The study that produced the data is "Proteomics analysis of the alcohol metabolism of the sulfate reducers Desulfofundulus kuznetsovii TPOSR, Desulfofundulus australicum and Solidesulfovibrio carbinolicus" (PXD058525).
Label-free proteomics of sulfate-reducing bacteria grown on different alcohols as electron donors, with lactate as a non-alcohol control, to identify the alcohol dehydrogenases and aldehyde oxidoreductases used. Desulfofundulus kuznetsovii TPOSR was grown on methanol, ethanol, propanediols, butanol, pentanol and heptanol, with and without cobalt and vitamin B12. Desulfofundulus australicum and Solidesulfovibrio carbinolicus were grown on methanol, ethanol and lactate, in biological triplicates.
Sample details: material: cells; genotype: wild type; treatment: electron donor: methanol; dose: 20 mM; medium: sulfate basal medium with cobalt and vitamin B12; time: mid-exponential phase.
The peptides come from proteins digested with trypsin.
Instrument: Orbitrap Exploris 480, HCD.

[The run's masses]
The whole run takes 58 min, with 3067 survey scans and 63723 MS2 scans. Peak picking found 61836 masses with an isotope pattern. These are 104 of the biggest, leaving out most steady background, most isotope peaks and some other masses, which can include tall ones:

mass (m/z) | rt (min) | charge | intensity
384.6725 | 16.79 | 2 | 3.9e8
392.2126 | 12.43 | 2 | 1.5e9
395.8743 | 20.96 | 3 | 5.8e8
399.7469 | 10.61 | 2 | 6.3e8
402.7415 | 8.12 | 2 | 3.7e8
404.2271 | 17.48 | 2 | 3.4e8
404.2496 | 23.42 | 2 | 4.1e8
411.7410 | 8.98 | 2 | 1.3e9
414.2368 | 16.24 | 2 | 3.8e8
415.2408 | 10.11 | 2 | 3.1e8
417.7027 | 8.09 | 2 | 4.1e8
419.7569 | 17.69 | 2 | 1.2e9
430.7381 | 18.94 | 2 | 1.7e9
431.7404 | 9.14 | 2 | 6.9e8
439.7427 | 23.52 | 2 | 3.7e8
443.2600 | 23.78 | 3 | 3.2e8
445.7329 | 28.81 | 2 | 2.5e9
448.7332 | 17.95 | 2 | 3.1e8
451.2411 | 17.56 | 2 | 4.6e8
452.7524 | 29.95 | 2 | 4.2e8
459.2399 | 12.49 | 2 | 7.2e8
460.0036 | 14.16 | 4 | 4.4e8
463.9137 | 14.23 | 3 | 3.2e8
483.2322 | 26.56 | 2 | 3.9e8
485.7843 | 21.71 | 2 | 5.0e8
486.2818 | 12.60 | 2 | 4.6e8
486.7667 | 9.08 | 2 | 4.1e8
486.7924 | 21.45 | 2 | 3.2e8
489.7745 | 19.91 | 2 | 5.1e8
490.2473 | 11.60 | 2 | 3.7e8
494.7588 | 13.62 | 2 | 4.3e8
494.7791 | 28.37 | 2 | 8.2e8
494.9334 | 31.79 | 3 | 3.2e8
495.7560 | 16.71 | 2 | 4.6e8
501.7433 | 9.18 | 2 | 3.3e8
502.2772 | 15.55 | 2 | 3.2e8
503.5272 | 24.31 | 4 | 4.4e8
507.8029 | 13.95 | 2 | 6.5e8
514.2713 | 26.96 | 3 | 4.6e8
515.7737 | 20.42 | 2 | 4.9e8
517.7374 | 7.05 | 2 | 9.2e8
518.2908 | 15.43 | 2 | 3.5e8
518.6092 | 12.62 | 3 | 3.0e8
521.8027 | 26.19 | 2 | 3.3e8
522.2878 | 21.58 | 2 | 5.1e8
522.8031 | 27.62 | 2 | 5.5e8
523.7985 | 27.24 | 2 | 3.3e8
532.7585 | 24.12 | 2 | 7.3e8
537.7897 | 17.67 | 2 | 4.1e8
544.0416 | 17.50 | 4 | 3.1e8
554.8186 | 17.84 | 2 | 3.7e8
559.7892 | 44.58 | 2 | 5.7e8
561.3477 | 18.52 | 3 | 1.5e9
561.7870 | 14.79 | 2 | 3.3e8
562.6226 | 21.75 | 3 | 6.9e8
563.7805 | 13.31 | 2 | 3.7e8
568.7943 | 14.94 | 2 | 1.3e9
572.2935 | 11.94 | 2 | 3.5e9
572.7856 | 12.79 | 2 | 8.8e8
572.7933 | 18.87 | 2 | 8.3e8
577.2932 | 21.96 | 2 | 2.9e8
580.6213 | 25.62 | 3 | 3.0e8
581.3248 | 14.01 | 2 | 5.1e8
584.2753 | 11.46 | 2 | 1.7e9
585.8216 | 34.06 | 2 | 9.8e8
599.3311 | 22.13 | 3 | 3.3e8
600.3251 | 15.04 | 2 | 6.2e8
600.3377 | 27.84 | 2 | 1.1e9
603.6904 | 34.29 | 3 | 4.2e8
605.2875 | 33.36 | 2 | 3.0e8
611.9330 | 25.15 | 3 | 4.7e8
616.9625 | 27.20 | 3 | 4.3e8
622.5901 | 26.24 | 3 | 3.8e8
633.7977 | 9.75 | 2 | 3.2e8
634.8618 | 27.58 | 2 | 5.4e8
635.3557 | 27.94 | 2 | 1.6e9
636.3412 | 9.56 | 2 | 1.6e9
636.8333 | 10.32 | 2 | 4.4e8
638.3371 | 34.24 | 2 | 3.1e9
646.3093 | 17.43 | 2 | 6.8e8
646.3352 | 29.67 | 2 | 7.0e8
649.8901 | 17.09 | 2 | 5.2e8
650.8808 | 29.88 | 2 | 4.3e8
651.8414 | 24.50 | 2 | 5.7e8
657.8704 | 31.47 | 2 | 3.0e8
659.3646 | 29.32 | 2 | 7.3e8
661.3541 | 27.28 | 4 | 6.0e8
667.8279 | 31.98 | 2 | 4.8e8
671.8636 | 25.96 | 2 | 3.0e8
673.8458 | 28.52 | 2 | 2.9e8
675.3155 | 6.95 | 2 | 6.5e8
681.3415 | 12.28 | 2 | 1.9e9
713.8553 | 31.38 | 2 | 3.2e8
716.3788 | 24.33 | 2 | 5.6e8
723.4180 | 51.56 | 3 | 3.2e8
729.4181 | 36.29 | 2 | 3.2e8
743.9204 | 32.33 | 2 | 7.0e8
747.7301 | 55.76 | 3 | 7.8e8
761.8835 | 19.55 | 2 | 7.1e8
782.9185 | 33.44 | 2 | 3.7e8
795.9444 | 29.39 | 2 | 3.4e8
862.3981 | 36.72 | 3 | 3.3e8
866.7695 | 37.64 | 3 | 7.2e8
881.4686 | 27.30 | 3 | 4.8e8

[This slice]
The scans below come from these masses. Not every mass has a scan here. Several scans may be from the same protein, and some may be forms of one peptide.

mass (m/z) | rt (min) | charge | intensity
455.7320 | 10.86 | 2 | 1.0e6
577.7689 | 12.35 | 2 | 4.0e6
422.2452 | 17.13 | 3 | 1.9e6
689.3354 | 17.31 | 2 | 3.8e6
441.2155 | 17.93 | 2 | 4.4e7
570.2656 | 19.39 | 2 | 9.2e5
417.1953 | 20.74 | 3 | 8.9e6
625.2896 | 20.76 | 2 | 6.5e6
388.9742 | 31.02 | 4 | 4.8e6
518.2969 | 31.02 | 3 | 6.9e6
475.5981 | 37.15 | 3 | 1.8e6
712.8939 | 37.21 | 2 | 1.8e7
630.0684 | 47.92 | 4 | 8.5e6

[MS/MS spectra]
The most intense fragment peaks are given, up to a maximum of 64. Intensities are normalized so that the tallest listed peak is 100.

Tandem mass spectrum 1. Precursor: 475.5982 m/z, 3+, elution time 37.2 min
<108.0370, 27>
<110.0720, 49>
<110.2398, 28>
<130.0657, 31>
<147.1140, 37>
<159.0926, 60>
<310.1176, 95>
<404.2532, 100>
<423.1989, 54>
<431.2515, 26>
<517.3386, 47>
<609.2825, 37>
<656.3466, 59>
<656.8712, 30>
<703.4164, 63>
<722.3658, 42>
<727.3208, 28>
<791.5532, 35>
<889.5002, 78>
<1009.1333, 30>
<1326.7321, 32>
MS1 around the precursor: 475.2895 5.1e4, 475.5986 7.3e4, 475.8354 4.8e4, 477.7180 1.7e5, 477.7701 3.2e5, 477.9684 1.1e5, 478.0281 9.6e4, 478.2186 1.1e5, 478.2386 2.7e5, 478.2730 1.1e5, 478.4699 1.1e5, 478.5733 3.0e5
Call: IGDHIWWISGLK, 0.99
What each peak is:
<108.0370, 27> "n/a"
<110.0720, 49> "Imm-H"
<110.2398, 28> "n/a"
<130.0657, 31> "n/a"
<147.1140, 37> "y1"
<159.0926, 60> "Imm-W"
<310.1176, 95> "int. GDH"
<404.2532, 100> "y4"
<423.1989, 54> "b4"
<431.2515, 26> "n/a"
<517.3386, 47> "y5"
<609.2825, 37> "n/a"
<656.3466, 59> "y11++"
<656.8712, 30> "n/a"
<703.4164, 63> "y6"
<722.3658, 42> "b6"
<727.3208, 28> "n/a"
<791.5532, 35> "n/a"
<889.5002, 78> "y7"
<1009.1333, 30> "n/a"
<1326.7321, 32> "n/a"

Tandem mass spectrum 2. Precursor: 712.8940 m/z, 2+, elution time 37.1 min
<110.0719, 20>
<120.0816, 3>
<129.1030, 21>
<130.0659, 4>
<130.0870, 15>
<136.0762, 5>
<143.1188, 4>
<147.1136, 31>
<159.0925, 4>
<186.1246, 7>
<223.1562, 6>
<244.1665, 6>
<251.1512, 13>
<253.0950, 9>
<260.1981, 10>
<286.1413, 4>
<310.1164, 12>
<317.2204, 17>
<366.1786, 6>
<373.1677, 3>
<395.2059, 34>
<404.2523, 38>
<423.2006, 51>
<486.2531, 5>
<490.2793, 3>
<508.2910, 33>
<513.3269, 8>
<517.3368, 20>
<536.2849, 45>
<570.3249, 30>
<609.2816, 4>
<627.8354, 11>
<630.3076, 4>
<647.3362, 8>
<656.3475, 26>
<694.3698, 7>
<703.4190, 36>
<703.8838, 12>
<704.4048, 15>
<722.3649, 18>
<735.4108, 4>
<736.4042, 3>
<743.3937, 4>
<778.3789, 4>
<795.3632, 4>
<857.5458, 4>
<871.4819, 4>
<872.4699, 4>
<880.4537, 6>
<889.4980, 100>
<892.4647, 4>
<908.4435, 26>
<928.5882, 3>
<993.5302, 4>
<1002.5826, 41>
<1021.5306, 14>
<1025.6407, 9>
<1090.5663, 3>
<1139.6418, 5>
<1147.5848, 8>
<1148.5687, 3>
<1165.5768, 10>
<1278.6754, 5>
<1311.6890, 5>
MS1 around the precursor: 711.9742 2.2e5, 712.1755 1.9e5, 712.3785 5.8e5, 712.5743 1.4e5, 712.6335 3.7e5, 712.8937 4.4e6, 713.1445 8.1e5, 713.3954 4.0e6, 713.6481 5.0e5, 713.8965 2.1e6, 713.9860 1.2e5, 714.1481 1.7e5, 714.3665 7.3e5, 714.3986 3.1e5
Same neutral mass as scan 1, in a different charge state and at about the same time. Shared peaks include scan 1's b4, b6, y1, y4, y5, y6, y7 and y11++.
Call: IGDHIWWISGLK, 0.99
What each peak is:
<110.0719, 20> "Imm-H"
<120.0816, 3> "n/a"
<129.1030, 21> "y1-H2O"
<130.0659, 4> "n/a"
<130.0870, 15> "y1-NH3"
<136.0762, 5> "n/a"
<143.1188, 4> "a2"
<147.1136, 31> "y1"
<159.0925, 4> "Imm-W"
<186.1246, 7> "n/a"
<223.1562, 6> "int. HI-CO"
<244.1665, 6> "n/a"
<251.1512, 13> "int. HI"
<253.0950, 9> "int. DH"
<260.1981, 10> "y2"
<286.1413, 4> "b3"
<310.1164, 12> "int. GDH"
<317.2204, 17> "y3"
<366.1786, 6> "int. DHI"
<373.1677, 3> "int. WW"
<395.2059, 34> "a4"
<404.2523, 38> "y4"
<423.2006, 51> "b4"
<486.2531, 5> "int. IWW"
<490.2793, 3> "n/a"
<508.2910, 33> "a5"
<513.3269, 8> "n/a"
<517.3368, 20> "y5"
<536.2849, 45> "b5"
<570.3249, 30> "y9++"
<609.2816, 4> "n/a"
<627.8354, 11> "y10++"
<630.3076, 4> "n/a"
<647.3362, 8> "n/a"
<656.3475, 26> "y11++"
<694.3698, 7> "a6"
<703.4190, 36> "y6"
<703.8838, 12> "precursor-H2O++"
<704.4048, 15> "n/a"
<722.3649, 18> "b6"
<735.4108, 4> "n/a"
<736.4042, 3> "n/a"
<743.3937, 4> "n/a"
<778.3789, 4> "n/a"
<795.3632, 4> "n/a"
<857.5458, 4> "n/a"
<871.4819, 4> "y7-H2O"
<872.4699, 4> "y7-NH3"
<880.4537, 6> "a7"
<889.4980, 100> "y7"
<892.4647, 4> "n/a"
<908.4435, 26> "b7"
<928.5882, 3> "n/a"
<993.5302, 4> "a8"
<1002.5826, 41> "y8"
<1021.5306, 14> "b8"
<1025.6407, 9> "n/a"
<1090.5663, 3> "n/a"
<1139.6418, 5> "y9"
<1147.5848, 8> "n/a"
<1148.5687, 3> "n/a"
<1165.5768, 10> "b10"
<1278.6754, 5> "b11"
<1311.6890, 5> "y11"

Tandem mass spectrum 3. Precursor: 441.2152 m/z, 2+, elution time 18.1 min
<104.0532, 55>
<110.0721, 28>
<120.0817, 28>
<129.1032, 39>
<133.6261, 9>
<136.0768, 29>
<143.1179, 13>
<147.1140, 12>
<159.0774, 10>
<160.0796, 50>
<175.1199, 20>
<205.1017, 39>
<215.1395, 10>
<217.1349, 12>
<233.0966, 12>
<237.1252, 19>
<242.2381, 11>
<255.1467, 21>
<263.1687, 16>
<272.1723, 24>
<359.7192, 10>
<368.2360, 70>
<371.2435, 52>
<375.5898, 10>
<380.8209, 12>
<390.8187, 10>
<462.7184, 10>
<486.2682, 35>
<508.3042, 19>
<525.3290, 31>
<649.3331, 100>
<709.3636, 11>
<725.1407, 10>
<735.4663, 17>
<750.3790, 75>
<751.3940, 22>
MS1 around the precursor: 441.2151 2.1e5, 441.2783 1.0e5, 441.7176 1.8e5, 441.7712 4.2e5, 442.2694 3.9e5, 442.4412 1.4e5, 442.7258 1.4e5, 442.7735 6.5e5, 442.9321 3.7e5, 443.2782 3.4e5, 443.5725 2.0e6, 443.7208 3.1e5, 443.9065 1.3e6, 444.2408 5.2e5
Call: MTYDVPR, 0.99
What each peak is:
<104.0532, 55> "Imm-M"
<110.0721, 28> "n/a"
<120.0817, 28> "n/a"
<129.1032, 39> "n/a"
<133.6261, 9> "n/a"
<136.0768, 29> "Imm-Y"
<143.1179, 13> "n/a"
<147.1140, 12> "n/a"
<159.0774, 10> "n/a"
<160.0796, 50> "n/a"
<175.1199, 20> "y1"
<205.1017, 39> "a2"
<215.1395, 10> "n/a"
<217.1349, 12> "n/a"
<233.0966, 12> "b2"
<237.1252, 19> "n/a"
<242.2381, 11> "n/a"
<255.1467, 21> "y2-NH3"
<263.1687, 16> "n/a"
<272.1723, 24> "y2"
<359.7192, 10> "n/a"
<368.2360, 70> "n/a"
<371.2435, 52> "y3"
<375.5898, 10> "n/a"
<380.8209, 12> "n/a"
<390.8187, 10> "n/a"
<462.7184, 10> "n/a"
<486.2682, 35> "y4"
<508.3042, 19> "n/a"
<525.3290, 31> "n/a"
<649.3331, 100> "y5"
<709.3636, 11> "n/a"
<725.1407, 10> "n/a"
<735.4663, 17> "n/a"
<750.3790, 75> "y6"
<751.3940, 22> "n/a"

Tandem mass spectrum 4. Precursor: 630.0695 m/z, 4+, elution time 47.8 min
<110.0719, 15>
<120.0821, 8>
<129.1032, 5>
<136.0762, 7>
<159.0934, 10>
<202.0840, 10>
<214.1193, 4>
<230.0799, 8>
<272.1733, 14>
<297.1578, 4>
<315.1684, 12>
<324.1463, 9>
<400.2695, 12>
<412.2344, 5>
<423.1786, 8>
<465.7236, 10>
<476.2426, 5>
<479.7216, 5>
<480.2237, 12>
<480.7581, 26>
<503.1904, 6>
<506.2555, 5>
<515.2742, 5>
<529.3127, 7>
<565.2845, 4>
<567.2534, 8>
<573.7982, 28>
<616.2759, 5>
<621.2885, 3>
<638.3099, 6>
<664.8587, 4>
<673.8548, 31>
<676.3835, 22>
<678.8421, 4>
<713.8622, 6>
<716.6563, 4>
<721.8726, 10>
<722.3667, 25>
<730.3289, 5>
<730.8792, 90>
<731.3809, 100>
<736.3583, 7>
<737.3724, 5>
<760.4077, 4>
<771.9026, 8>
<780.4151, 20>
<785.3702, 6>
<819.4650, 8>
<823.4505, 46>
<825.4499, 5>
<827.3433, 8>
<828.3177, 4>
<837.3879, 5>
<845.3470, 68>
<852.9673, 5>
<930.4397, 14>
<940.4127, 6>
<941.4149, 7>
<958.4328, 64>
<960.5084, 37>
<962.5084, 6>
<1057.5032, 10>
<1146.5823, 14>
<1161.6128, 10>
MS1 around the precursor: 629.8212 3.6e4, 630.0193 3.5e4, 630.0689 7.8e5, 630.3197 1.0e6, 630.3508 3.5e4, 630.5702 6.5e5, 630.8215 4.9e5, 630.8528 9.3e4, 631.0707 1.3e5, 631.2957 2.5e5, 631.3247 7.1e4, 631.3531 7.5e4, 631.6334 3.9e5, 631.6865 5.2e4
Call: DNIHSYDLVNSLWHFFEKPR, 0.99
What each peak is:
<110.0719, 15> "Imm-H"
<120.0821, 8> "Imm-F"
<129.1032, 5> "n/a"
<136.0762, 7> "Imm-Y"
<159.0934, 10> "Imm-W"
<202.0840, 10> "a2"
<214.1193, 4> "int. VN"
<230.0799, 8> "b2"
<272.1733, 14> "y2"
<297.1578, 4> "n/a"
<315.1684, 12> "a3"
<324.1463, 9> "int. WH"
<400.2695, 12> "y3"
<412.2344, 5> "y6++"
<423.1786, 8> "b7++"
<465.7236, 10> "n/a"
<476.2426, 5> "n/a"
<479.7216, 5> "b8++"
<480.2237, 12> "b4"
<480.7581, 26> "y7++"
<503.1904, 6> "int. HSYD"
<506.2555, 5> "n/a"
<515.2742, 5> "n/a"
<529.3127, 7> "y4"
<565.2845, 4> "y8-NH3++"
<567.2534, 8> "b5"
<573.7982, 28> "y8++"
<616.2759, 5> "n/a"
<621.2885, 3> "b11-NH3++"
<638.3099, 6> "n/a"
<664.8587, 4> "y10-H2O++"
<673.8548, 31> "y10++"
<676.3835, 22> "y5"
<678.8421, 4> "n/a"
<713.8622, 6> "n/a"
<716.6563, 4> "n/a"
<721.8726, 10> "y11-H2O++"
<722.3667, 25> "y11-NH3++"
<730.3289, 5> "b6"
<730.8792, 90> "y11++"
<731.3809, 100> "y11++ iso1"
<736.3583, 7> "n/a"
<737.3724, 5> "n/a"
<760.4077, 4> "n/a"
<771.9026, 8> "y12-NH3++"
<780.4151, 20> "y12++"
<785.3702, 6> "n/a"
<819.4650, 8> "n/a"
<823.4505, 46> "y6"
<825.4499, 5> "n/a"
<827.3433, 8> "b7-H2O"
<828.3177, 4> "b7-NH3"
<837.3879, 5> "n/a"
<845.3470, 68> "b7"
<852.9673, 5> "n/a"
<930.4397, 14> "a8"
<940.4127, 6> "b8-H2O"
<941.4149, 7> "b8-NH3"
<958.4328, 64> "b8"
<960.5084, 37> "y7"
<962.5084, 6> "n/a"
<1057.5032, 10> "b9"
<1146.5823, 14> "y8"
<1161.6128, 10> "n/a"

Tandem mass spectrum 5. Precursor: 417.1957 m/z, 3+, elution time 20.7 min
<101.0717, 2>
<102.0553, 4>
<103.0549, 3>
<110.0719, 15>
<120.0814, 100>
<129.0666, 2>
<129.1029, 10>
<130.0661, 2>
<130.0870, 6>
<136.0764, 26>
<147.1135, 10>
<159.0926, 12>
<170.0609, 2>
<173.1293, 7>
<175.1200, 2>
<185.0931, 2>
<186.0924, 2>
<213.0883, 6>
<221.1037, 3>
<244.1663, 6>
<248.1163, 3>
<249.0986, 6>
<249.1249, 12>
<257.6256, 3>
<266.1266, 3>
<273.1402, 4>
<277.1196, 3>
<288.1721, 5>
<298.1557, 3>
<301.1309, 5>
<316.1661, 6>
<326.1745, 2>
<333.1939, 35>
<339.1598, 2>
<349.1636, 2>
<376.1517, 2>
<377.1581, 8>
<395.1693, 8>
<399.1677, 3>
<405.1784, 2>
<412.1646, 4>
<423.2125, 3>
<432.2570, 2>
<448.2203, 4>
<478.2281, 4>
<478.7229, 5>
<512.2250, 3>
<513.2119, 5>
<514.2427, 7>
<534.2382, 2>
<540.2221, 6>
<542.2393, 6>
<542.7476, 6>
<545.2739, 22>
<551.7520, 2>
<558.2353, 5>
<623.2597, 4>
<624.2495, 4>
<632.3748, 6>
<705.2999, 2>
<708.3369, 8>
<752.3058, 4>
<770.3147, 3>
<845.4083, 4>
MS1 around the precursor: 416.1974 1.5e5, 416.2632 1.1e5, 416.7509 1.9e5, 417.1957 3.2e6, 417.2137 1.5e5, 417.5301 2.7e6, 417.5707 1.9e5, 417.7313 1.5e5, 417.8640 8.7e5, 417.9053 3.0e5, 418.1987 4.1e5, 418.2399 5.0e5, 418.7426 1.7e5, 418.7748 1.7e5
Call: FEQHYPDWK, 0.99
What each peak is:
<101.0717, 2> "Imm-Q"
<102.0553, 4> "Imm-E"
<103.0549, 3> "n/a"
<110.0719, 15> "Imm-H"
<120.0814, 100> "Imm-F"
<129.0666, 2> "n/a"
<129.1029, 10> "y1-H2O"
<130.0661, 2> "n/a"
<130.0870, 6> "y1-NH3"
<136.0764, 26> "Imm-Y"
<147.1135, 10> "y1"
<159.0926, 12> "Imm-W"
<170.0609, 2> "n/a"
<173.1293, 7> "n/a"
<175.1200, 2> "n/a"
<185.0931, 2> "int. PD-CO"
<186.0924, 2> "n/a"
<213.0883, 6> "int. PD"
<221.1037, 3> "n/a"
<244.1663, 6> "n/a"
<248.1163, 3> "n/a"
<249.0986, 6> "n/a"
<249.1249, 12> "a2"
<257.6256, 3> "n/a"
<266.1266, 3> "int. QH"
<273.1402, 4> "y4++"
<277.1196, 3> "b2"
<288.1721, 5> "n/a"
<298.1557, 3> "n/a"
<301.1309, 5> "int. HY"
<316.1661, 6> "y2-NH3"
<326.1745, 2> "n/a"
<333.1939, 35> "y2"
<339.1598, 2> "n/a"
<349.1636, 2> "n/a"
<376.1517, 2> "int. YPD"
<377.1581, 8> "int. EQH-H2O"
<395.1693, 8> "int. EQH"
<399.1677, 3> "int. PDW"
<405.1784, 2> "b3"
<412.1646, 4> "n/a"
<423.2125, 3> "n/a"
<432.2570, 2> "n/a"
<448.2203, 4> "y3"
<478.2281, 4> "y7-H2O++"
<478.7229, 5> "y7-NH3++"
<512.2250, 3> "n/a"
<513.2119, 5> "int. HYPD"
<514.2427, 7> "a4"
<534.2382, 2> "n/a"
<540.2221, 6> "n/a"
<542.2393, 6> "b4"
<542.7476, 6> "y8-H2O++"
<545.2739, 22> "y4"
<551.7520, 2> "y8++"
<558.2353, 5> "int. EQHY"
<623.2597, 4> "n/a"
<624.2495, 4> "n/a"
<632.3748, 6> "n/a"
<705.2999, 2> "b5"
<708.3369, 8> "y5"
<752.3058, 4> "n/a"
<770.3147, 3> "n/a"
<845.4083, 4> "n/a"

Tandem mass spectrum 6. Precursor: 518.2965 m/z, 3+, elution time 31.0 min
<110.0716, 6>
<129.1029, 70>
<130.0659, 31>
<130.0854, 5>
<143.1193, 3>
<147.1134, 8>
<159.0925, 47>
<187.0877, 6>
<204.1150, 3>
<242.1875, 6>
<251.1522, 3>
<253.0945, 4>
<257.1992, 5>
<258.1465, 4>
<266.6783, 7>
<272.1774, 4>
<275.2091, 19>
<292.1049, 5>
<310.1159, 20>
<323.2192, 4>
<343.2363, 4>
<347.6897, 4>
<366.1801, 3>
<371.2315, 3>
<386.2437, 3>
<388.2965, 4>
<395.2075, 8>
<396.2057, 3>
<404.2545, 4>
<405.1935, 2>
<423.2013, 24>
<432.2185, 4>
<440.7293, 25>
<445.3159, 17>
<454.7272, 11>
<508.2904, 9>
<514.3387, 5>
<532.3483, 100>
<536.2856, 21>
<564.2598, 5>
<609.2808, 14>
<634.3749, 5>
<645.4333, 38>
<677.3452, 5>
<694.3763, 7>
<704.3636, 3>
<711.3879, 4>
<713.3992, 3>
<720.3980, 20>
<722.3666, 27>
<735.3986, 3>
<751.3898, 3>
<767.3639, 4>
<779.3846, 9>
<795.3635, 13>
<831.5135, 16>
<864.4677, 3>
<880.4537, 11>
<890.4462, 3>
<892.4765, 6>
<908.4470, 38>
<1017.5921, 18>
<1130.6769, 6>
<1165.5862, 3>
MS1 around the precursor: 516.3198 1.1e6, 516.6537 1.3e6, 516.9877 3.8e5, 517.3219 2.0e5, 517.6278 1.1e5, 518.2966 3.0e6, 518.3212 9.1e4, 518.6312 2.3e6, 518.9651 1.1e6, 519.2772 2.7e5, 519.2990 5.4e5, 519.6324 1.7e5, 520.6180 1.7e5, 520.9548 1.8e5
Against scan 2, the neutral mass is about 128.09 Da heavier. Recurring here: that scan's b4, b5, b6, b7, b10 and y1. Moved by the same mass: that scan's y2 to 388.2965 (y3 here), y3 to 445.3159 (y4 here), y4 to 532.3483 (y5 here), y5 to 645.4333 (y6 here), y6 to 831.5135 (y7 here).
Call: IGDHIWWISGLKK, 0.99
What each peak is:
<110.0716, 6> "Imm-H"
<129.1029, 70> "y1-H2O"
<130.0659, 31> "n/a"
<130.0854, 5> "y1-NH3"
<143.1193, 3> "a2"
<147.1134, 8> "y1"
<159.0925, 47> "Imm-W"
<187.0877, 6> "n/a"
<204.1150, 3> "n/a"
<242.1875, 6> "int. LK"
<251.1522, 3> "int. HI"
<253.0945, 4> "int. DH"
<257.1992, 5> "y2-H2O"
<258.1465, 4> "a3"
<266.6783, 7> "y5++"
<272.1774, 4> "n/a"
<275.2091, 19> "y2"
<292.1049, 5> "n/a"
<310.1159, 20> "int. GDH"
<323.2192, 4> "y6++"
<343.2363, 4> "n/a"
<347.6897, 4> "n/a"
<366.1801, 3> "int. DHI"
<371.2315, 3> "int. ISGL"
<386.2437, 3> "int. SGLK"
<388.2965, 4> "y3"
<395.2075, 8> "a4"
<396.2057, 3> "n/a"
<404.2545, 4> "n/a"
<405.1935, 2> "b4-H2O"
<423.2013, 24> "b4"
<432.2185, 4> "n/a"
<440.7293, 25> "n/a"
<445.3159, 17> "y4"
<454.7272, 11> "b7++"
<508.2904, 9> "a5"
<514.3387, 5> "y5-H2O"
<532.3483, 100> "y5"
<536.2856, 21> "b5"
<564.2598, 5> "n/a"
<609.2808, 14> "n/a"
<634.3749, 5> "y10++"
<645.4333, 38> "y6"
<677.3452, 5> "n/a"
<694.3763, 7> "a6"
<704.3636, 3> "n/a"
<711.3879, 4> "y12-H2O++"
<713.3992, 3> "n/a"
<720.3980, 20> "y12++"
<722.3666, 27> "b6"
<735.3986, 3> "n/a"
<751.3898, 3> "n/a"
<767.3639, 4> "n/a"
<779.3846, 9> "n/a"
<795.3635, 13> "n/a"
<831.5135, 16> "y7"
<864.4677, 3> "n/a"
<880.4537, 11> "a7"
<890.4462, 3> "n/a"
<892.4765, 6> "n/a"
<908.4470, 38> "b7"
<1017.5921, 18> "y8"
<1130.6769, 6> "y9"
<1165.5862, 3> "b10"

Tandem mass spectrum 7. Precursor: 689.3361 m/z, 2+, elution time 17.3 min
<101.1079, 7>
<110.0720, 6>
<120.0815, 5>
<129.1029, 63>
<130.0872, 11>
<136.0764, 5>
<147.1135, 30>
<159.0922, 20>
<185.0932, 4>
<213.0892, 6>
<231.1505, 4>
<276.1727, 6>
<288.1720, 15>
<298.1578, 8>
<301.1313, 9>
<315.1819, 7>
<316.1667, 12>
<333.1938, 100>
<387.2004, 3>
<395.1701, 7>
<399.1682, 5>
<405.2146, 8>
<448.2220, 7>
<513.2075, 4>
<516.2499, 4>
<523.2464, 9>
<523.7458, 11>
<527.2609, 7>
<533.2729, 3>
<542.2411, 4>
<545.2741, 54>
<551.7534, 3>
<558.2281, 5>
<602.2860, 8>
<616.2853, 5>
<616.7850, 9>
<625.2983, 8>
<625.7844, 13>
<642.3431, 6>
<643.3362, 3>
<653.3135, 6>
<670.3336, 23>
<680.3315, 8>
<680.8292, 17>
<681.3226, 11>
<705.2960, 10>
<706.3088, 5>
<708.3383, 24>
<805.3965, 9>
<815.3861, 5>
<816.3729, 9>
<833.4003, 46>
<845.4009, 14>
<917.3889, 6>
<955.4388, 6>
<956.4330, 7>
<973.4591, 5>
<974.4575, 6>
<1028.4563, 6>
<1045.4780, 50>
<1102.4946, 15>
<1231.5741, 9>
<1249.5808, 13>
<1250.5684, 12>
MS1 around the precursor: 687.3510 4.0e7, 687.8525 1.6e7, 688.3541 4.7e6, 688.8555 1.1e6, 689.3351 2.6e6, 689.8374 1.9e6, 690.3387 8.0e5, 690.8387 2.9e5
Against scan 5, this peptide measures about 128.09 Da heavier. Recurring here: that scan's y1, y2, y3, y4, y5 and y8++. Shifted by that mass: scan 5's b2 to 405.2146 (b3 here), b3 to 533.2729 (b4 here), b4 to 670.3336 (b5 here), b5 to 833.4003 (b6 here).
Call: KFEQHYPDWK, 0.99
What each peak is:
<101.1079, 7> "a1"
<110.0720, 6> "Imm-H"
<120.0815, 5> "Imm-F"
<129.1029, 63> "y1-H2O"
<130.0872, 11> "y1-NH3"
<136.0764, 5> "Imm-Y"
<147.1135, 30> "y1"
<159.0922, 20> "Imm-W"
<185.0932, 4> "int. PD-CO"
<213.0892, 6> "int. PD"
<231.1505, 4> "n/a"
<276.1727, 6> "b2"
<288.1720, 15> "n/a"
<298.1578, 8> "n/a"
<301.1313, 9> "int. HY"
<315.1819, 7> "y2-H2O"
<316.1667, 12> "y2-NH3"
<333.1938, 100> "y2"
<387.2004, 3> "b3-H2O"
<395.1701, 7> "int. EQH"
<399.1682, 5> "int. PDW"
<405.2146, 8> "b3"
<448.2220, 7> "y3"
<513.2075, 4> "n/a"
<516.2499, 4> "b4-NH3"
<523.2464, 9> "b8++"
<523.7458, 11> "b8++ iso1"
<527.2609, 7> "y4-H2O"
<533.2729, 3> "b4"
<542.2411, 4> "int. FEQH"
<545.2741, 54> "y4"
<551.7534, 3> "y8++"
<558.2281, 5> "n/a"
<602.2860, 8> "n/a"
<616.2853, 5> "b9++"
<616.7850, 9> "n/a"
<625.2983, 8> "n/a"
<625.7844, 13> "n/a"
<642.3431, 6> "a5"
<643.3362, 3> "n/a"
<653.3135, 6> "b5-NH3"
<670.3336, 23> "b5"
<680.3315, 8> "precursor-H2O++"
<680.8292, 17> "precursor-NH3++"
<681.3226, 11> "n/a"
<705.2960, 10> "n/a"
<706.3088, 5> "n/a"
<708.3383, 24> "y5"
<805.3965, 9> "n/a"
<815.3861, 5> "b6-H2O"
<816.3729, 9> "b6-NH3"
<833.4003, 46> "b6"
<845.4009, 14> "y6"
<917.3889, 6> "n/a"
<955.4388, 6> "y7-H2O"
<956.4330, 7> "y7-NH3"
<973.4591, 5> "y7"
<974.4575, 6> "y7 iso1"
<1028.4563, 6> "b8-NH3"
<1045.4780, 50> "b8"
<1102.4946, 15> "y8"
<1231.5741, 9> "n/a"
<1249.5808, 13> "y9"
<1250.5684, 12> "n/a"

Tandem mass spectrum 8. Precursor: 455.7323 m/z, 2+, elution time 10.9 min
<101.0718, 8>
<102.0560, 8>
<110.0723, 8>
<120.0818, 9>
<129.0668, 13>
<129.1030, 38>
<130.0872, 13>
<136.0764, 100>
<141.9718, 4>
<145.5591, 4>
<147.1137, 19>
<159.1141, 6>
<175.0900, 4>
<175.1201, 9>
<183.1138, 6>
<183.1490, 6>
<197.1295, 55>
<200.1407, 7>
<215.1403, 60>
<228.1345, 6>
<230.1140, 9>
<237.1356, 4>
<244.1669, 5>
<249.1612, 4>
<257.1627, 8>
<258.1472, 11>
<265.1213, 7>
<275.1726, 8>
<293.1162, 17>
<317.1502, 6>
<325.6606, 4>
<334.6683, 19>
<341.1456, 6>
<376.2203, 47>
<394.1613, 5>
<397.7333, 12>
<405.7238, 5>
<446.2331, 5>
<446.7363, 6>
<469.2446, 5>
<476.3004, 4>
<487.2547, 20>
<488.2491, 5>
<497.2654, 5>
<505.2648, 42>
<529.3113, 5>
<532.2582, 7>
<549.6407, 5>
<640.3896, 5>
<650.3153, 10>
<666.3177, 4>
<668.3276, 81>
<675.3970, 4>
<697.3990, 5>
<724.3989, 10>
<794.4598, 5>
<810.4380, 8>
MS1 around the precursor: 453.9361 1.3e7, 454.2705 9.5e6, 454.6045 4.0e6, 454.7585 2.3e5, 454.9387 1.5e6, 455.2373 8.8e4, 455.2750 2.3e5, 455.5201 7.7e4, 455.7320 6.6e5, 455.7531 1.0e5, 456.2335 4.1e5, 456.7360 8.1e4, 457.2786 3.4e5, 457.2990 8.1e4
Call: EIYETQK, 0.90
What each peak is:
<101.0718, 8> "Imm-Q"
<102.0560, 8> "a1"
<110.0723, 8> "n/a"
<120.0818, 9> "n/a"
<129.0668, 13> "n/a"
<129.1030, 38> "y1-H2O"
<130.0872, 13> "y1-NH3"
<136.0764, 100> "Imm-Y"
<141.9718, 4> "n/a"
<145.5591, 4> "n/a"
<147.1137, 19> "y1"
<159.1141, 6> "n/a"
<175.0900, 4> "n/a"
<175.1201, 9> "n/a"
<183.1138, 6> "n/a"
<183.1490, 6> "n/a"
<197.1295, 55> "n/a"
<200.1407, 7> "n/a"
<215.1403, 60> "a2"
<228.1345, 6> "n/a"
<230.1140, 9> "int. TQ"
<237.1356, 4> "n/a"
<244.1669, 5> "n/a"
<249.1612, 4> "n/a"
<257.1627, 8> "y2-H2O"
<258.1472, 11> "y2-NH3"
<265.1213, 7> "int. YE-CO"
<275.1726, 8> "y2"
<293.1162, 17> "int. YE"
<317.1502, 6> "n/a"
<325.6606, 4> "y5-H2O++"
<334.6683, 19> "y5++"
<341.1456, 6> "n/a"
<376.2203, 47> "y3"
<394.1613, 5> "int. YET"
<397.7333, 12> "n/a"
<405.7238, 5> "n/a"
<446.2331, 5> "n/a"
<446.7363, 6> "n/a"
<469.2446, 5> "n/a"
<476.3004, 4> "n/a"
<487.2547, 20> "y4-H2O"
<488.2491, 5> "n/a"
<497.2654, 5> "n/a"
<505.2648, 42> "y4"
<529.3113, 5> "n/a"
<532.2582, 7> "n/a"
<549.6407, 5> "n/a"
<640.3896, 5> "n/a"
<650.3153, 10> "y5-H2O"
<666.3177, 4> "n/a"
<668.3276, 81> "y5"
<675.3970, 4> "n/a"
<697.3990, 5> "n/a"
<724.3989, 10> "n/a"
<794.4598, 5> "n/a"
<810.4380, 8> "n/a"

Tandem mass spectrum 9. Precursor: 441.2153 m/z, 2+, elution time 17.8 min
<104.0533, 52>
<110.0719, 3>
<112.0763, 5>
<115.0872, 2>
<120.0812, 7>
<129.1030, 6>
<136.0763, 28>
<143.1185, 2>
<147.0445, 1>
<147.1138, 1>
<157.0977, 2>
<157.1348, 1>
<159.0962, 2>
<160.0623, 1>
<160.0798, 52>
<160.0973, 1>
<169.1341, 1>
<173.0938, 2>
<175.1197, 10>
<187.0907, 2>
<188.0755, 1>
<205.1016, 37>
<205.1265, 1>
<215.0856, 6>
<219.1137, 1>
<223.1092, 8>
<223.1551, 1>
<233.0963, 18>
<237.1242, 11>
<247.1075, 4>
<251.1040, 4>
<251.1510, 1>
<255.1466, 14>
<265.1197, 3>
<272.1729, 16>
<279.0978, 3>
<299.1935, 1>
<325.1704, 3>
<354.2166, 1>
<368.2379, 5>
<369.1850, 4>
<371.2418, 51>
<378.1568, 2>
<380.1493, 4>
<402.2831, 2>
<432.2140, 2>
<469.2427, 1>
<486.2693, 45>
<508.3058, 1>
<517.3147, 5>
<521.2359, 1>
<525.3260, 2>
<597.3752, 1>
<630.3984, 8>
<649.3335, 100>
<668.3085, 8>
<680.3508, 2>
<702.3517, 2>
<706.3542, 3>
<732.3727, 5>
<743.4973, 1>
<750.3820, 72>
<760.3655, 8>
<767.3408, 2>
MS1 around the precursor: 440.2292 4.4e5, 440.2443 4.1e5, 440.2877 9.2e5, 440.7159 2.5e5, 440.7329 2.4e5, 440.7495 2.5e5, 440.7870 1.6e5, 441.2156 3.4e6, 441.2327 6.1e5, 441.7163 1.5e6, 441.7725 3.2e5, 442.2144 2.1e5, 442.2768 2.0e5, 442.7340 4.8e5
Same precursor as scan 3 and at about the same time. Recurring here: scan 3's b2, y1, y2, y3, y4, y5 and y6.
Call: MTYDVPR, 0.99
What each peak is:
<104.0533, 52> "Imm-M"
<110.0719, 3> "n/a"
<112.0763, 5> "n/a"
<115.0872, 2> "n/a"
<120.0812, 7> "n/a"
<129.1030, 6> "n/a"
<136.0763, 28> "Imm-Y"
<143.1185, 2> "n/a"
<147.0445, 1> "n/a"
<147.1138, 1> "n/a"
<157.0977, 2> "n/a"
<157.1348, 1> "n/a"
<159.0962, 2> "n/a"
<160.0623, 1> "n/a"
<160.0798, 52> "n/a"
<160.0973, 1> "n/a"
<169.1341, 1> "n/a"
<173.0938, 2> "n/a"
<175.1197, 10> "y1"
<187.0907, 2> "n/a"
<188.0755, 1> "n/a"
<205.1016, 37> "a2"
<205.1265, 1> "n/a"
<215.0856, 6> "b2-H2O"
<219.1137, 1> "n/a"
<223.1092, 8> "n/a"
<223.1551, 1> "n/a"
<233.0963, 18> "b2"
<237.1242, 11> "int. TY-CO"
<247.1075, 4> "int. TY-H2O"
<251.1040, 4> "int. YD-CO"
<251.1510, 1> "n/a"
<255.1466, 14> "y2-NH3"
<265.1197, 3> "int. TY"
<272.1729, 16> "y2"
<279.0978, 3> "int. YD"
<299.1935, 1> "n/a"
<325.1704, 3> "y5++"
<354.2166, 1> "y3-NH3"
<368.2379, 5> "n/a"
<369.1850, 4> "n/a"
<371.2418, 51> "y3"
<378.1568, 2> "n/a"
<380.1493, 4> "int. TYD"
<402.2831, 2> "n/a"
<432.2140, 2> "precursor-H2O++"
<469.2427, 1> "y4-NH3"
<486.2693, 45> "y4"
<508.3058, 1> "n/a"
<517.3147, 5> "n/a"
<521.2359, 1> "n/a"
<525.3260, 2> "n/a"
<597.3752, 1> "n/a"
<630.3984, 8> "n/a"
<649.3335, 100> "y5"
<668.3085, 8> "n/a"
<680.3508, 2> "n/a"
<702.3517, 2> "n/a"
<706.3542, 3> "n/a"
<732.3727, 5> "y6-H2O"
<743.4973, 1> "n/a"
<750.3820, 72> "y6"
<760.3655, 8> "n/a"
<767.3408, 2> "n/a"

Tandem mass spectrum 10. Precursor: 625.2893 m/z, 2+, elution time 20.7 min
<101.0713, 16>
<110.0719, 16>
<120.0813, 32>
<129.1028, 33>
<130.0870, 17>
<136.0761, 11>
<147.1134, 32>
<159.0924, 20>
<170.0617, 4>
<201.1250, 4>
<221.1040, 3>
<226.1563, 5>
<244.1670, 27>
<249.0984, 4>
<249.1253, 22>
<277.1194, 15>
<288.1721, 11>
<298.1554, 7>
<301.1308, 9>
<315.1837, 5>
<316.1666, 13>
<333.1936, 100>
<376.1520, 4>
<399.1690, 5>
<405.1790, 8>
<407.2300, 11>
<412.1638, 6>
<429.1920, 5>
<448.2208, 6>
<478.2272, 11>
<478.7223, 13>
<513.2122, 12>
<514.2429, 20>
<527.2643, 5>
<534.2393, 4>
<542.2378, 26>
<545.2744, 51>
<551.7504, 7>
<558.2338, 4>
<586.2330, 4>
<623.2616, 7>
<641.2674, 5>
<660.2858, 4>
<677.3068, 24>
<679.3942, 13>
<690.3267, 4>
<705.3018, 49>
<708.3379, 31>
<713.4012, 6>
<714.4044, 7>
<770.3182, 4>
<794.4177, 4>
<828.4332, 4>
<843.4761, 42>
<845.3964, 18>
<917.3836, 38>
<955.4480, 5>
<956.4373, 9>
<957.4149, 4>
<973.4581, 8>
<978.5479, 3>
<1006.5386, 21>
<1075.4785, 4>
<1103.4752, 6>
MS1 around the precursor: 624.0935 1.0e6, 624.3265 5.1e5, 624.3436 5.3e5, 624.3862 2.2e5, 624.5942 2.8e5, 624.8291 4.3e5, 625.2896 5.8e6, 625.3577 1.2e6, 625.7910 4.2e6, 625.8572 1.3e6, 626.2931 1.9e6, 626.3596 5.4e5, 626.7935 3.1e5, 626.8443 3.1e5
The same neutral mass as scan 5, in a different charge state and at about the same time. Shared peaks include that scan's b4, b5, y1, y2, y3, y4, y5 and y8++.
Call: FEQHYPDWK, 0.99
What each peak is:
<101.0713, 16> "Imm-Q"
<110.0719, 16> "Imm-H"
<120.0813, 32> "Imm-F"
<129.1028, 33> "y1-H2O"
<130.0870, 17> "y1-NH3"
<136.0761, 11> "Imm-Y"
<147.1134, 32> "y1"
<159.0924, 20> "Imm-W"
<170.0617, 4> "n/a"
<201.1250, 4> "n/a"
<221.1040, 3> "n/a"
<226.1563, 5> "n/a"
<244.1670, 27> "n/a"
<249.0984, 4> "n/a"
<249.1253, 22> "a2"
<277.1194, 15> "b2"
<288.1721, 11> "n/a"
<298.1554, 7> "n/a"
<301.1308, 9> "int. HY"
<315.1837, 5> "y2-H2O"
<316.1666, 13> "y2-NH3"
<333.1936, 100> "y2"
<376.1520, 4> "int. YPD"
<399.1690, 5> "int. PDW"
<405.1790, 8> "b3"
<407.2300, 11> "n/a"
<412.1638, 6> "n/a"
<429.1920, 5> "int. QHY"
<448.2208, 6> "y3"
<478.2272, 11> "y7-H2O++"
<478.7223, 13> "y7-NH3++"
<513.2122, 12> "int. HYPD"
<514.2429, 20> "a4"
<527.2643, 5> "y4-H2O"
<534.2393, 4> "n/a"
<542.2378, 26> "b4"
<545.2744, 51> "y4"
<551.7504, 7> "y8++"
<558.2338, 4> "int. EQHY"
<586.2330, 4> "n/a"
<623.2616, 7> "n/a"
<641.2674, 5> "n/a"
<660.2858, 4> "n/a"
<677.3068, 24> "a5"
<679.3942, 13> "n/a"
<690.3267, 4> "y5-H2O"
<705.3018, 49> "b5"
<708.3379, 31> "y5"
<713.4012, 6> "n/a"
<714.4044, 7> "n/a"
<770.3182, 4> "n/a"
<794.4177, 4> "n/a"
<828.4332, 4> "n/a"
<843.4761, 42> "n/a"
<845.3964, 18> "y6"
<917.3836, 38> "b7"
<955.4480, 5> "y7-H2O"
<956.4373, 9> "y7-NH3"
<957.4149, 4> "n/a"
<973.4581, 8> "y7"
<978.5479, 3> "n/a"
<1006.5386, 21> "n/a"
<1075.4785, 4> "n/a"
<1103.4752, 6> "n/a"

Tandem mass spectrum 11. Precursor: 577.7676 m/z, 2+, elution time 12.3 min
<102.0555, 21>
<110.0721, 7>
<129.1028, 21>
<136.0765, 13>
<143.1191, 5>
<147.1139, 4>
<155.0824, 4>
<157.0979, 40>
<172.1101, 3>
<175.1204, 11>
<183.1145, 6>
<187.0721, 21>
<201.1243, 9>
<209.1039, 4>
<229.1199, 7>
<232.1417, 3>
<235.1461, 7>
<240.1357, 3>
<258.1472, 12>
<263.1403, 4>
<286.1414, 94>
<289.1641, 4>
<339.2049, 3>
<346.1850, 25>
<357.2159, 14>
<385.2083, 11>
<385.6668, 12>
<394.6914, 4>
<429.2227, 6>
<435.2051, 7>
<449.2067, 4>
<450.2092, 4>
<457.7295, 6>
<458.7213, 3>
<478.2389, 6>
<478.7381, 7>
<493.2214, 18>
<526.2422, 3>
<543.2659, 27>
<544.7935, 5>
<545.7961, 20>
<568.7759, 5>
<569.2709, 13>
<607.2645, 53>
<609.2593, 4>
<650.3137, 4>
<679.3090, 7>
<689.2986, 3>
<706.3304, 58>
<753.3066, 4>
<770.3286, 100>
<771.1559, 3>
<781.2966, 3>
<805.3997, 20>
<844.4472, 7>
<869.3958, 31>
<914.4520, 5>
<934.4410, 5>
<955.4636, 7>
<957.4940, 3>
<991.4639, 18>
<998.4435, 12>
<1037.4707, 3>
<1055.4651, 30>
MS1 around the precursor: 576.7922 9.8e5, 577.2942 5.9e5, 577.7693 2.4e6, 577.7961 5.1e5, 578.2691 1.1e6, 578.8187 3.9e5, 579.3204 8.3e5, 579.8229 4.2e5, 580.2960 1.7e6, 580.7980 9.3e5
Call: VGEVYNM[Oxidation]GGGR, 0.99
What each peak is:
<102.0555, 21> "Imm-E"
<110.0721, 7> "n/a"
<129.1028, 21> "a2"
<136.0765, 13> "Imm-Y"
<143.1191, 5> "n/a"
<147.1139, 4> "n/a"
<155.0824, 4> "n/a"
<157.0979, 40> "b2"
<172.1101, 3> "n/a"
<175.1204, 11> "y1"
<183.1145, 6> "n/a"
<187.0721, 21> "int. GE"
<201.1243, 9> "int. EV-CO"
<209.1039, 4> "n/a"
<229.1199, 7> "int. EV"
<232.1417, 3> "y2"
<235.1461, 7> "int. VY-CO"
<240.1357, 3> "n/a"
<258.1472, 12> "a3"
<263.1403, 4> "int. VY"
<286.1414, 94> "b3"
<289.1641, 4> "y3"
<339.2049, 3> "n/a"
<346.1850, 25> "y4"
<357.2159, 14> "a4"
<385.2083, 11> "b4"
<385.6668, 12> "y7++"
<394.6914, 4> "n/a"
<429.2227, 6> "y5-CH4SO"
<435.2051, 7> "y8++"
<449.2067, 4> "int. GEVY"
<450.2092, 4> "n/a"
<457.7295, 6> "n/a"
<458.7213, 3> "n/a"
<478.2389, 6> "n/a"
<478.7381, 7> "n/a"
<493.2214, 18> "y5"
<526.2422, 3> "n/a"
<543.2659, 27> "y6-CH4SO"
<544.7935, 5> "n/a"
<545.7961, 20> "n/a"
<568.7759, 5> "n/a"
<569.2709, 13> "n/a"
<607.2645, 53> "y6"
<609.2593, 4> "n/a"
<650.3137, 4> "n/a"
<679.3090, 7> "n/a"
<689.2986, 3> "n/a"
<706.3304, 58> "y7-CH4SO"
<753.3066, 4> "y7-NH3"
<770.3286, 100> "y7"
<771.1559, 3> "n/a"
<781.2966, 3> "n/a"
<805.3997, 20> "y8-CH4SO"
<844.4472, 7> "n/a"
<869.3958, 31> "y8"
<914.4520, 5> "n/a"
<934.4410, 5> "y9-CH4SO"
<955.4636, 7> "n/a"
<957.4940, 3> "n/a"
<991.4639, 18> "y10-CH4SO"
<998.4435, 12> "y9"
<1037.4707, 3> "n/a"
<1055.4651, 30> "y10"

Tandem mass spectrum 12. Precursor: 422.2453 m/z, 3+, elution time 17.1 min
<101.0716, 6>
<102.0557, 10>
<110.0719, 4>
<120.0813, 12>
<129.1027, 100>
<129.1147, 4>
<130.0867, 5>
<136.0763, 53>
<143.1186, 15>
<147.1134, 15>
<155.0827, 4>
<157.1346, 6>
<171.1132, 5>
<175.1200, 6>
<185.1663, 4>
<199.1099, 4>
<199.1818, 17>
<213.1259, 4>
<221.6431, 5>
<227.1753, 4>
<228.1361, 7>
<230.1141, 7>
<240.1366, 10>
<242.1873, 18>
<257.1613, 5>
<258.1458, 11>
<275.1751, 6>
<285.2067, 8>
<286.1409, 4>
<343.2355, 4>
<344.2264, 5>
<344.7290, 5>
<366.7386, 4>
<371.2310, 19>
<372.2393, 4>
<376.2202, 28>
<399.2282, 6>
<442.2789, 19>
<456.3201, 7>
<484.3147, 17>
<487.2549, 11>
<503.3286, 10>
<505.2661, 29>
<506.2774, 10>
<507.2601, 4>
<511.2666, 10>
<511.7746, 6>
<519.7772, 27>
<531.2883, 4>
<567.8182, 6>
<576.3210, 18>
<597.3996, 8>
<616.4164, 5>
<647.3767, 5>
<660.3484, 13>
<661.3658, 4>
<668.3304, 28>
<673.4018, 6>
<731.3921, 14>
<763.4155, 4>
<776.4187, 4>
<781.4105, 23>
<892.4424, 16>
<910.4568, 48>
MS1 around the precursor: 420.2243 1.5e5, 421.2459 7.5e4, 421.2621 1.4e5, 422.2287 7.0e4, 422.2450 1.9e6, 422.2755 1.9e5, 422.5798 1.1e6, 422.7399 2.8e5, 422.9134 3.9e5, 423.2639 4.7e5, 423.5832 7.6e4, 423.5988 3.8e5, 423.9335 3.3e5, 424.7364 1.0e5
Compared with scan 8, this peptide measures about 354.26 Da heavier. The peaks in common include scan 8's y1, y2, y3, y4 and y5.
Call: ILKEIYETQK, 0.99
What each peak is:
<101.0716, 6> "Imm-Q"
<102.0557, 10> "Imm-E"
<110.0719, 4> "n/a"
<120.0813, 12> "n/a"
<129.1027, 100> "y1-H2O"
<129.1147, 4> "n/a"
<130.0867, 5> "y1-NH3"
<136.0763, 53> "Imm-Y"
<143.1186, 15> "n/a"
<147.1134, 15> "y1"
<155.0827, 4> "n/a"
<157.1346, 6> "n/a"
<171.1132, 5> "n/a"
<175.1200, 6> "n/a"
<185.1663, 4> "n/a"
<199.1099, 4> "n/a"
<199.1818, 17> "a2"
<213.1259, 4> "n/a"
<221.6431, 5> "n/a"
<227.1753, 4> "b2"
<228.1361, 7> "n/a"
<230.1141, 7> "int. TQ"
<240.1366, 10> "n/a"
<242.1873, 18> "int. LK"
<257.1613, 5> "y2-H2O"
<258.1458, 11> "y2-NH3"
<275.1751, 6> "y2"
<285.2067, 8> "n/a"
<286.1409, 4> "n/a"
<343.2355, 4> "n/a"
<344.2264, 5> "n/a"
<344.7290, 5> "n/a"
<366.7386, 4> "n/a"
<371.2310, 19> "int. LKE"
<372.2393, 4> "n/a"
<376.2202, 28> "y3"
<399.2282, 6> "n/a"
<442.2789, 19> "n/a"
<456.3201, 7> "a4"
<484.3147, 17> "b4"
<487.2549, 11> "y4-H2O"
<503.3286, 10> "n/a"
<505.2661, 29> "y4"
<506.2774, 10> "n/a"
<507.2601, 4> "n/a"
<511.2666, 10> "y8-NH3++"
<511.7746, 6> "n/a"
<519.7772, 27> "y8++"
<531.2883, 4> "n/a"
<567.8182, 6> "n/a"
<576.3210, 18> "y9++"
<597.3996, 8> "b5"
<616.4164, 5> "n/a"
<647.3767, 5> "n/a"
<660.3484, 13> "n/a"
<661.3658, 4> "n/a"
<668.3304, 28> "y5"
<673.4018, 6> "n/a"
<731.3921, 14> "n/a"
<763.4155, 4> "n/a"
<776.4187, 4> "n/a"
<781.4105, 23> "y6"
<892.4424, 16> "y7-H2O"
<910.4568, 48> "y7"

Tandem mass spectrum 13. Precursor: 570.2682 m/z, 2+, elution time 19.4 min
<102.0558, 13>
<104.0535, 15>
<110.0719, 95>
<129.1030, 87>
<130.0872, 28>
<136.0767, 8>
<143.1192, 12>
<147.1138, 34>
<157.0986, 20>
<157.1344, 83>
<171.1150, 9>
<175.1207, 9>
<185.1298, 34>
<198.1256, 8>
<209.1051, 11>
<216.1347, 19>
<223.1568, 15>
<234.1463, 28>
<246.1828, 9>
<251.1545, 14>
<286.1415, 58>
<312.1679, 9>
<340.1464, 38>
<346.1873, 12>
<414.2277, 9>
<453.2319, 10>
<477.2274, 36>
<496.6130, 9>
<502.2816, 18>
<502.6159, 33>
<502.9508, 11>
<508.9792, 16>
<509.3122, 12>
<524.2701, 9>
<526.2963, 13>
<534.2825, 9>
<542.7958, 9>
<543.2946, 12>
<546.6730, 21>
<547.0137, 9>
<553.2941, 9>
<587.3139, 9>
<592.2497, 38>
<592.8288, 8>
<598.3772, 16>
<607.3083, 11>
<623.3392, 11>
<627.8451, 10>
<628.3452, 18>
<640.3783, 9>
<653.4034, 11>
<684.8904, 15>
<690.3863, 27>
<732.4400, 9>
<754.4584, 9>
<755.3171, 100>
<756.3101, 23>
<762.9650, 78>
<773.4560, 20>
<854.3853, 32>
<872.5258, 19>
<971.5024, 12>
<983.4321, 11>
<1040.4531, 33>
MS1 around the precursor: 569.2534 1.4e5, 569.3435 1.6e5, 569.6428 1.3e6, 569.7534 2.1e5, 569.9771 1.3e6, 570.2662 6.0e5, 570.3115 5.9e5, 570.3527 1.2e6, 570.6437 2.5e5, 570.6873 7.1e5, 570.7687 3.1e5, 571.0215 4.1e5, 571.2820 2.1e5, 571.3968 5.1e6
Against scan 11, this peptide measures about 15.00 Da lighter. Shared peaks include scan 11's b2, b3, y1 and y4. Moved by the same mass: scan 11's y7 to 755.3171, y8 to 854.3853, y9 to 983.4321, y10 to 1040.4531.
Call: VGEVYN[Deamidated]MGGGR, 0.99
What each peak is:
<102.0558, 13> "Imm-E"
<104.0535, 15> "Imm-M"
<110.0719, 95> "n/a"
<129.1030, 87> "a2"
<130.0872, 28> "n/a"
<136.0767, 8> "Imm-Y"
<143.1192, 12> "n/a"
<147.1138, 34> "n/a"
<157.0986, 20> "b2"
<157.1344, 83> "n/a"
<171.1150, 9> "n/a"
<175.1207, 9> "y1"
<185.1298, 34> "n/a"
<198.1256, 8> "n/a"
<209.1051, 11> "n/a"
<216.1347, 19> "n/a"
<223.1568, 15> "n/a"
<234.1463, 28> "n/a"
<246.1828, 9> "n/a"
<251.1545, 14> "n/a"
<286.1415, 58> "b3"
<312.1679, 9> "n/a"
<340.1464, 38> "n/a"
<346.1873, 12> "y4"
<414.2277, 9> "n/a"
<453.2319, 10> "n/a"
<477.2274, 36> "y5"
<496.6130, 9> "n/a"
<502.2816, 18> "n/a"
<502.6159, 33> "n/a"
<502.9508, 11> "n/a"
<508.9792, 16> "n/a"
<509.3122, 12> "n/a"
<524.2701, 9> "n/a"
<526.2963, 13> "n/a"
<534.2825, 9> "n/a"
<542.7958, 9> "n/a"
<543.2946, 12> "n/a"
<546.6730, 21> "n/a"
<547.0137, 9> "n/a"
<553.2941, 9> "n/a"
<587.3139, 9> "n/a"
<592.2497, 38> "y6"
<592.8288, 8> "n/a"
<598.3772, 16> "n/a"
<607.3083, 11> "n/a"
<623.3392, 11> "n/a"
<627.8451, 10> "n/a"
<628.3452, 18> "n/a"
<640.3783, 9> "n/a"
<653.4034, 11> "n/a"
<684.8904, 15> "n/a"
<690.3863, 27> "n/a"
<732.4400, 9> "n/a"
<754.4584, 9> "n/a"
<755.3171, 100> "y7"
<756.3101, 23> "n/a"
<762.9650, 78> "n/a"
<773.4560, 20> "n/a"
<854.3853, 32> "y8"
<872.5258, 19> "n/a"
<971.5024, 12> "n/a"
<983.4321, 11> "y9"
<1040.4531, 33> "y10"

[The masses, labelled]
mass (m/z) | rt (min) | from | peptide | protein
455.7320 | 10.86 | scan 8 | EIYETQK | NAD-dependent epimerase (A0A4P6HGZ1)
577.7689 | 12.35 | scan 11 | VGEVYNM[Oxidation]GGGR | NAD-dependent epimerase (A0A4P6HGZ1)
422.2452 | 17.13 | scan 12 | ILKEIYETQK | NAD-dependent epimerase (A0A4P6HGZ1)
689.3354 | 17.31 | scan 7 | KFEQHYPDWK | NAD-dependent epimerase (A0A4P6HGZ1)
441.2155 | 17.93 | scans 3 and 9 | MTYDVPR | NAD-dependent epimerase (A0A4P6HGZ1)
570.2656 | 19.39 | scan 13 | VGEVYN[Deamidated]MGGGR | NAD-dependent epimerase (A0A4P6HGZ1)
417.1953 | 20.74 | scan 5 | FEQHYPDWK | NAD-dependent epimerase (A0A4P6HGZ1)
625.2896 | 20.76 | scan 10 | FEQHYPDWK | NAD-dependent epimerase (A0A4P6HGZ1)
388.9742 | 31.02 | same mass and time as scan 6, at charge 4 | IGDHIWWISGLKK | NAD-dependent epimerase (A0A4P6HGZ1)
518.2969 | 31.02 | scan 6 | IGDHIWWISGLKK | NAD-dependent epimerase (A0A4P6HGZ1)
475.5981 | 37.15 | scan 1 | IGDHIWWISGLK | NAD-dependent epimerase (A0A4P6HGZ1)
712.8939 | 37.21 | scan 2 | IGDHIWWISGLK | NAD-dependent epimerase (A0A4P6HGZ1)
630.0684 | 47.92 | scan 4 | DNIHSYDLVNSLWHFFEKPR | NAD-dependent epimerase (A0A4P6HGZ1)

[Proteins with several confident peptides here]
- Scans 1, 2, 3, 4, 5, 6, 7, 8, 9, 10, 11, 12 and 13: 9 peptides of NAD-dependent epimerase (C3Y92_03590, A0A4P6HGZ1, Solidesulfovibrio carbinolicus). These scans cover residues 250-280 and 311-349 of its 355 residues.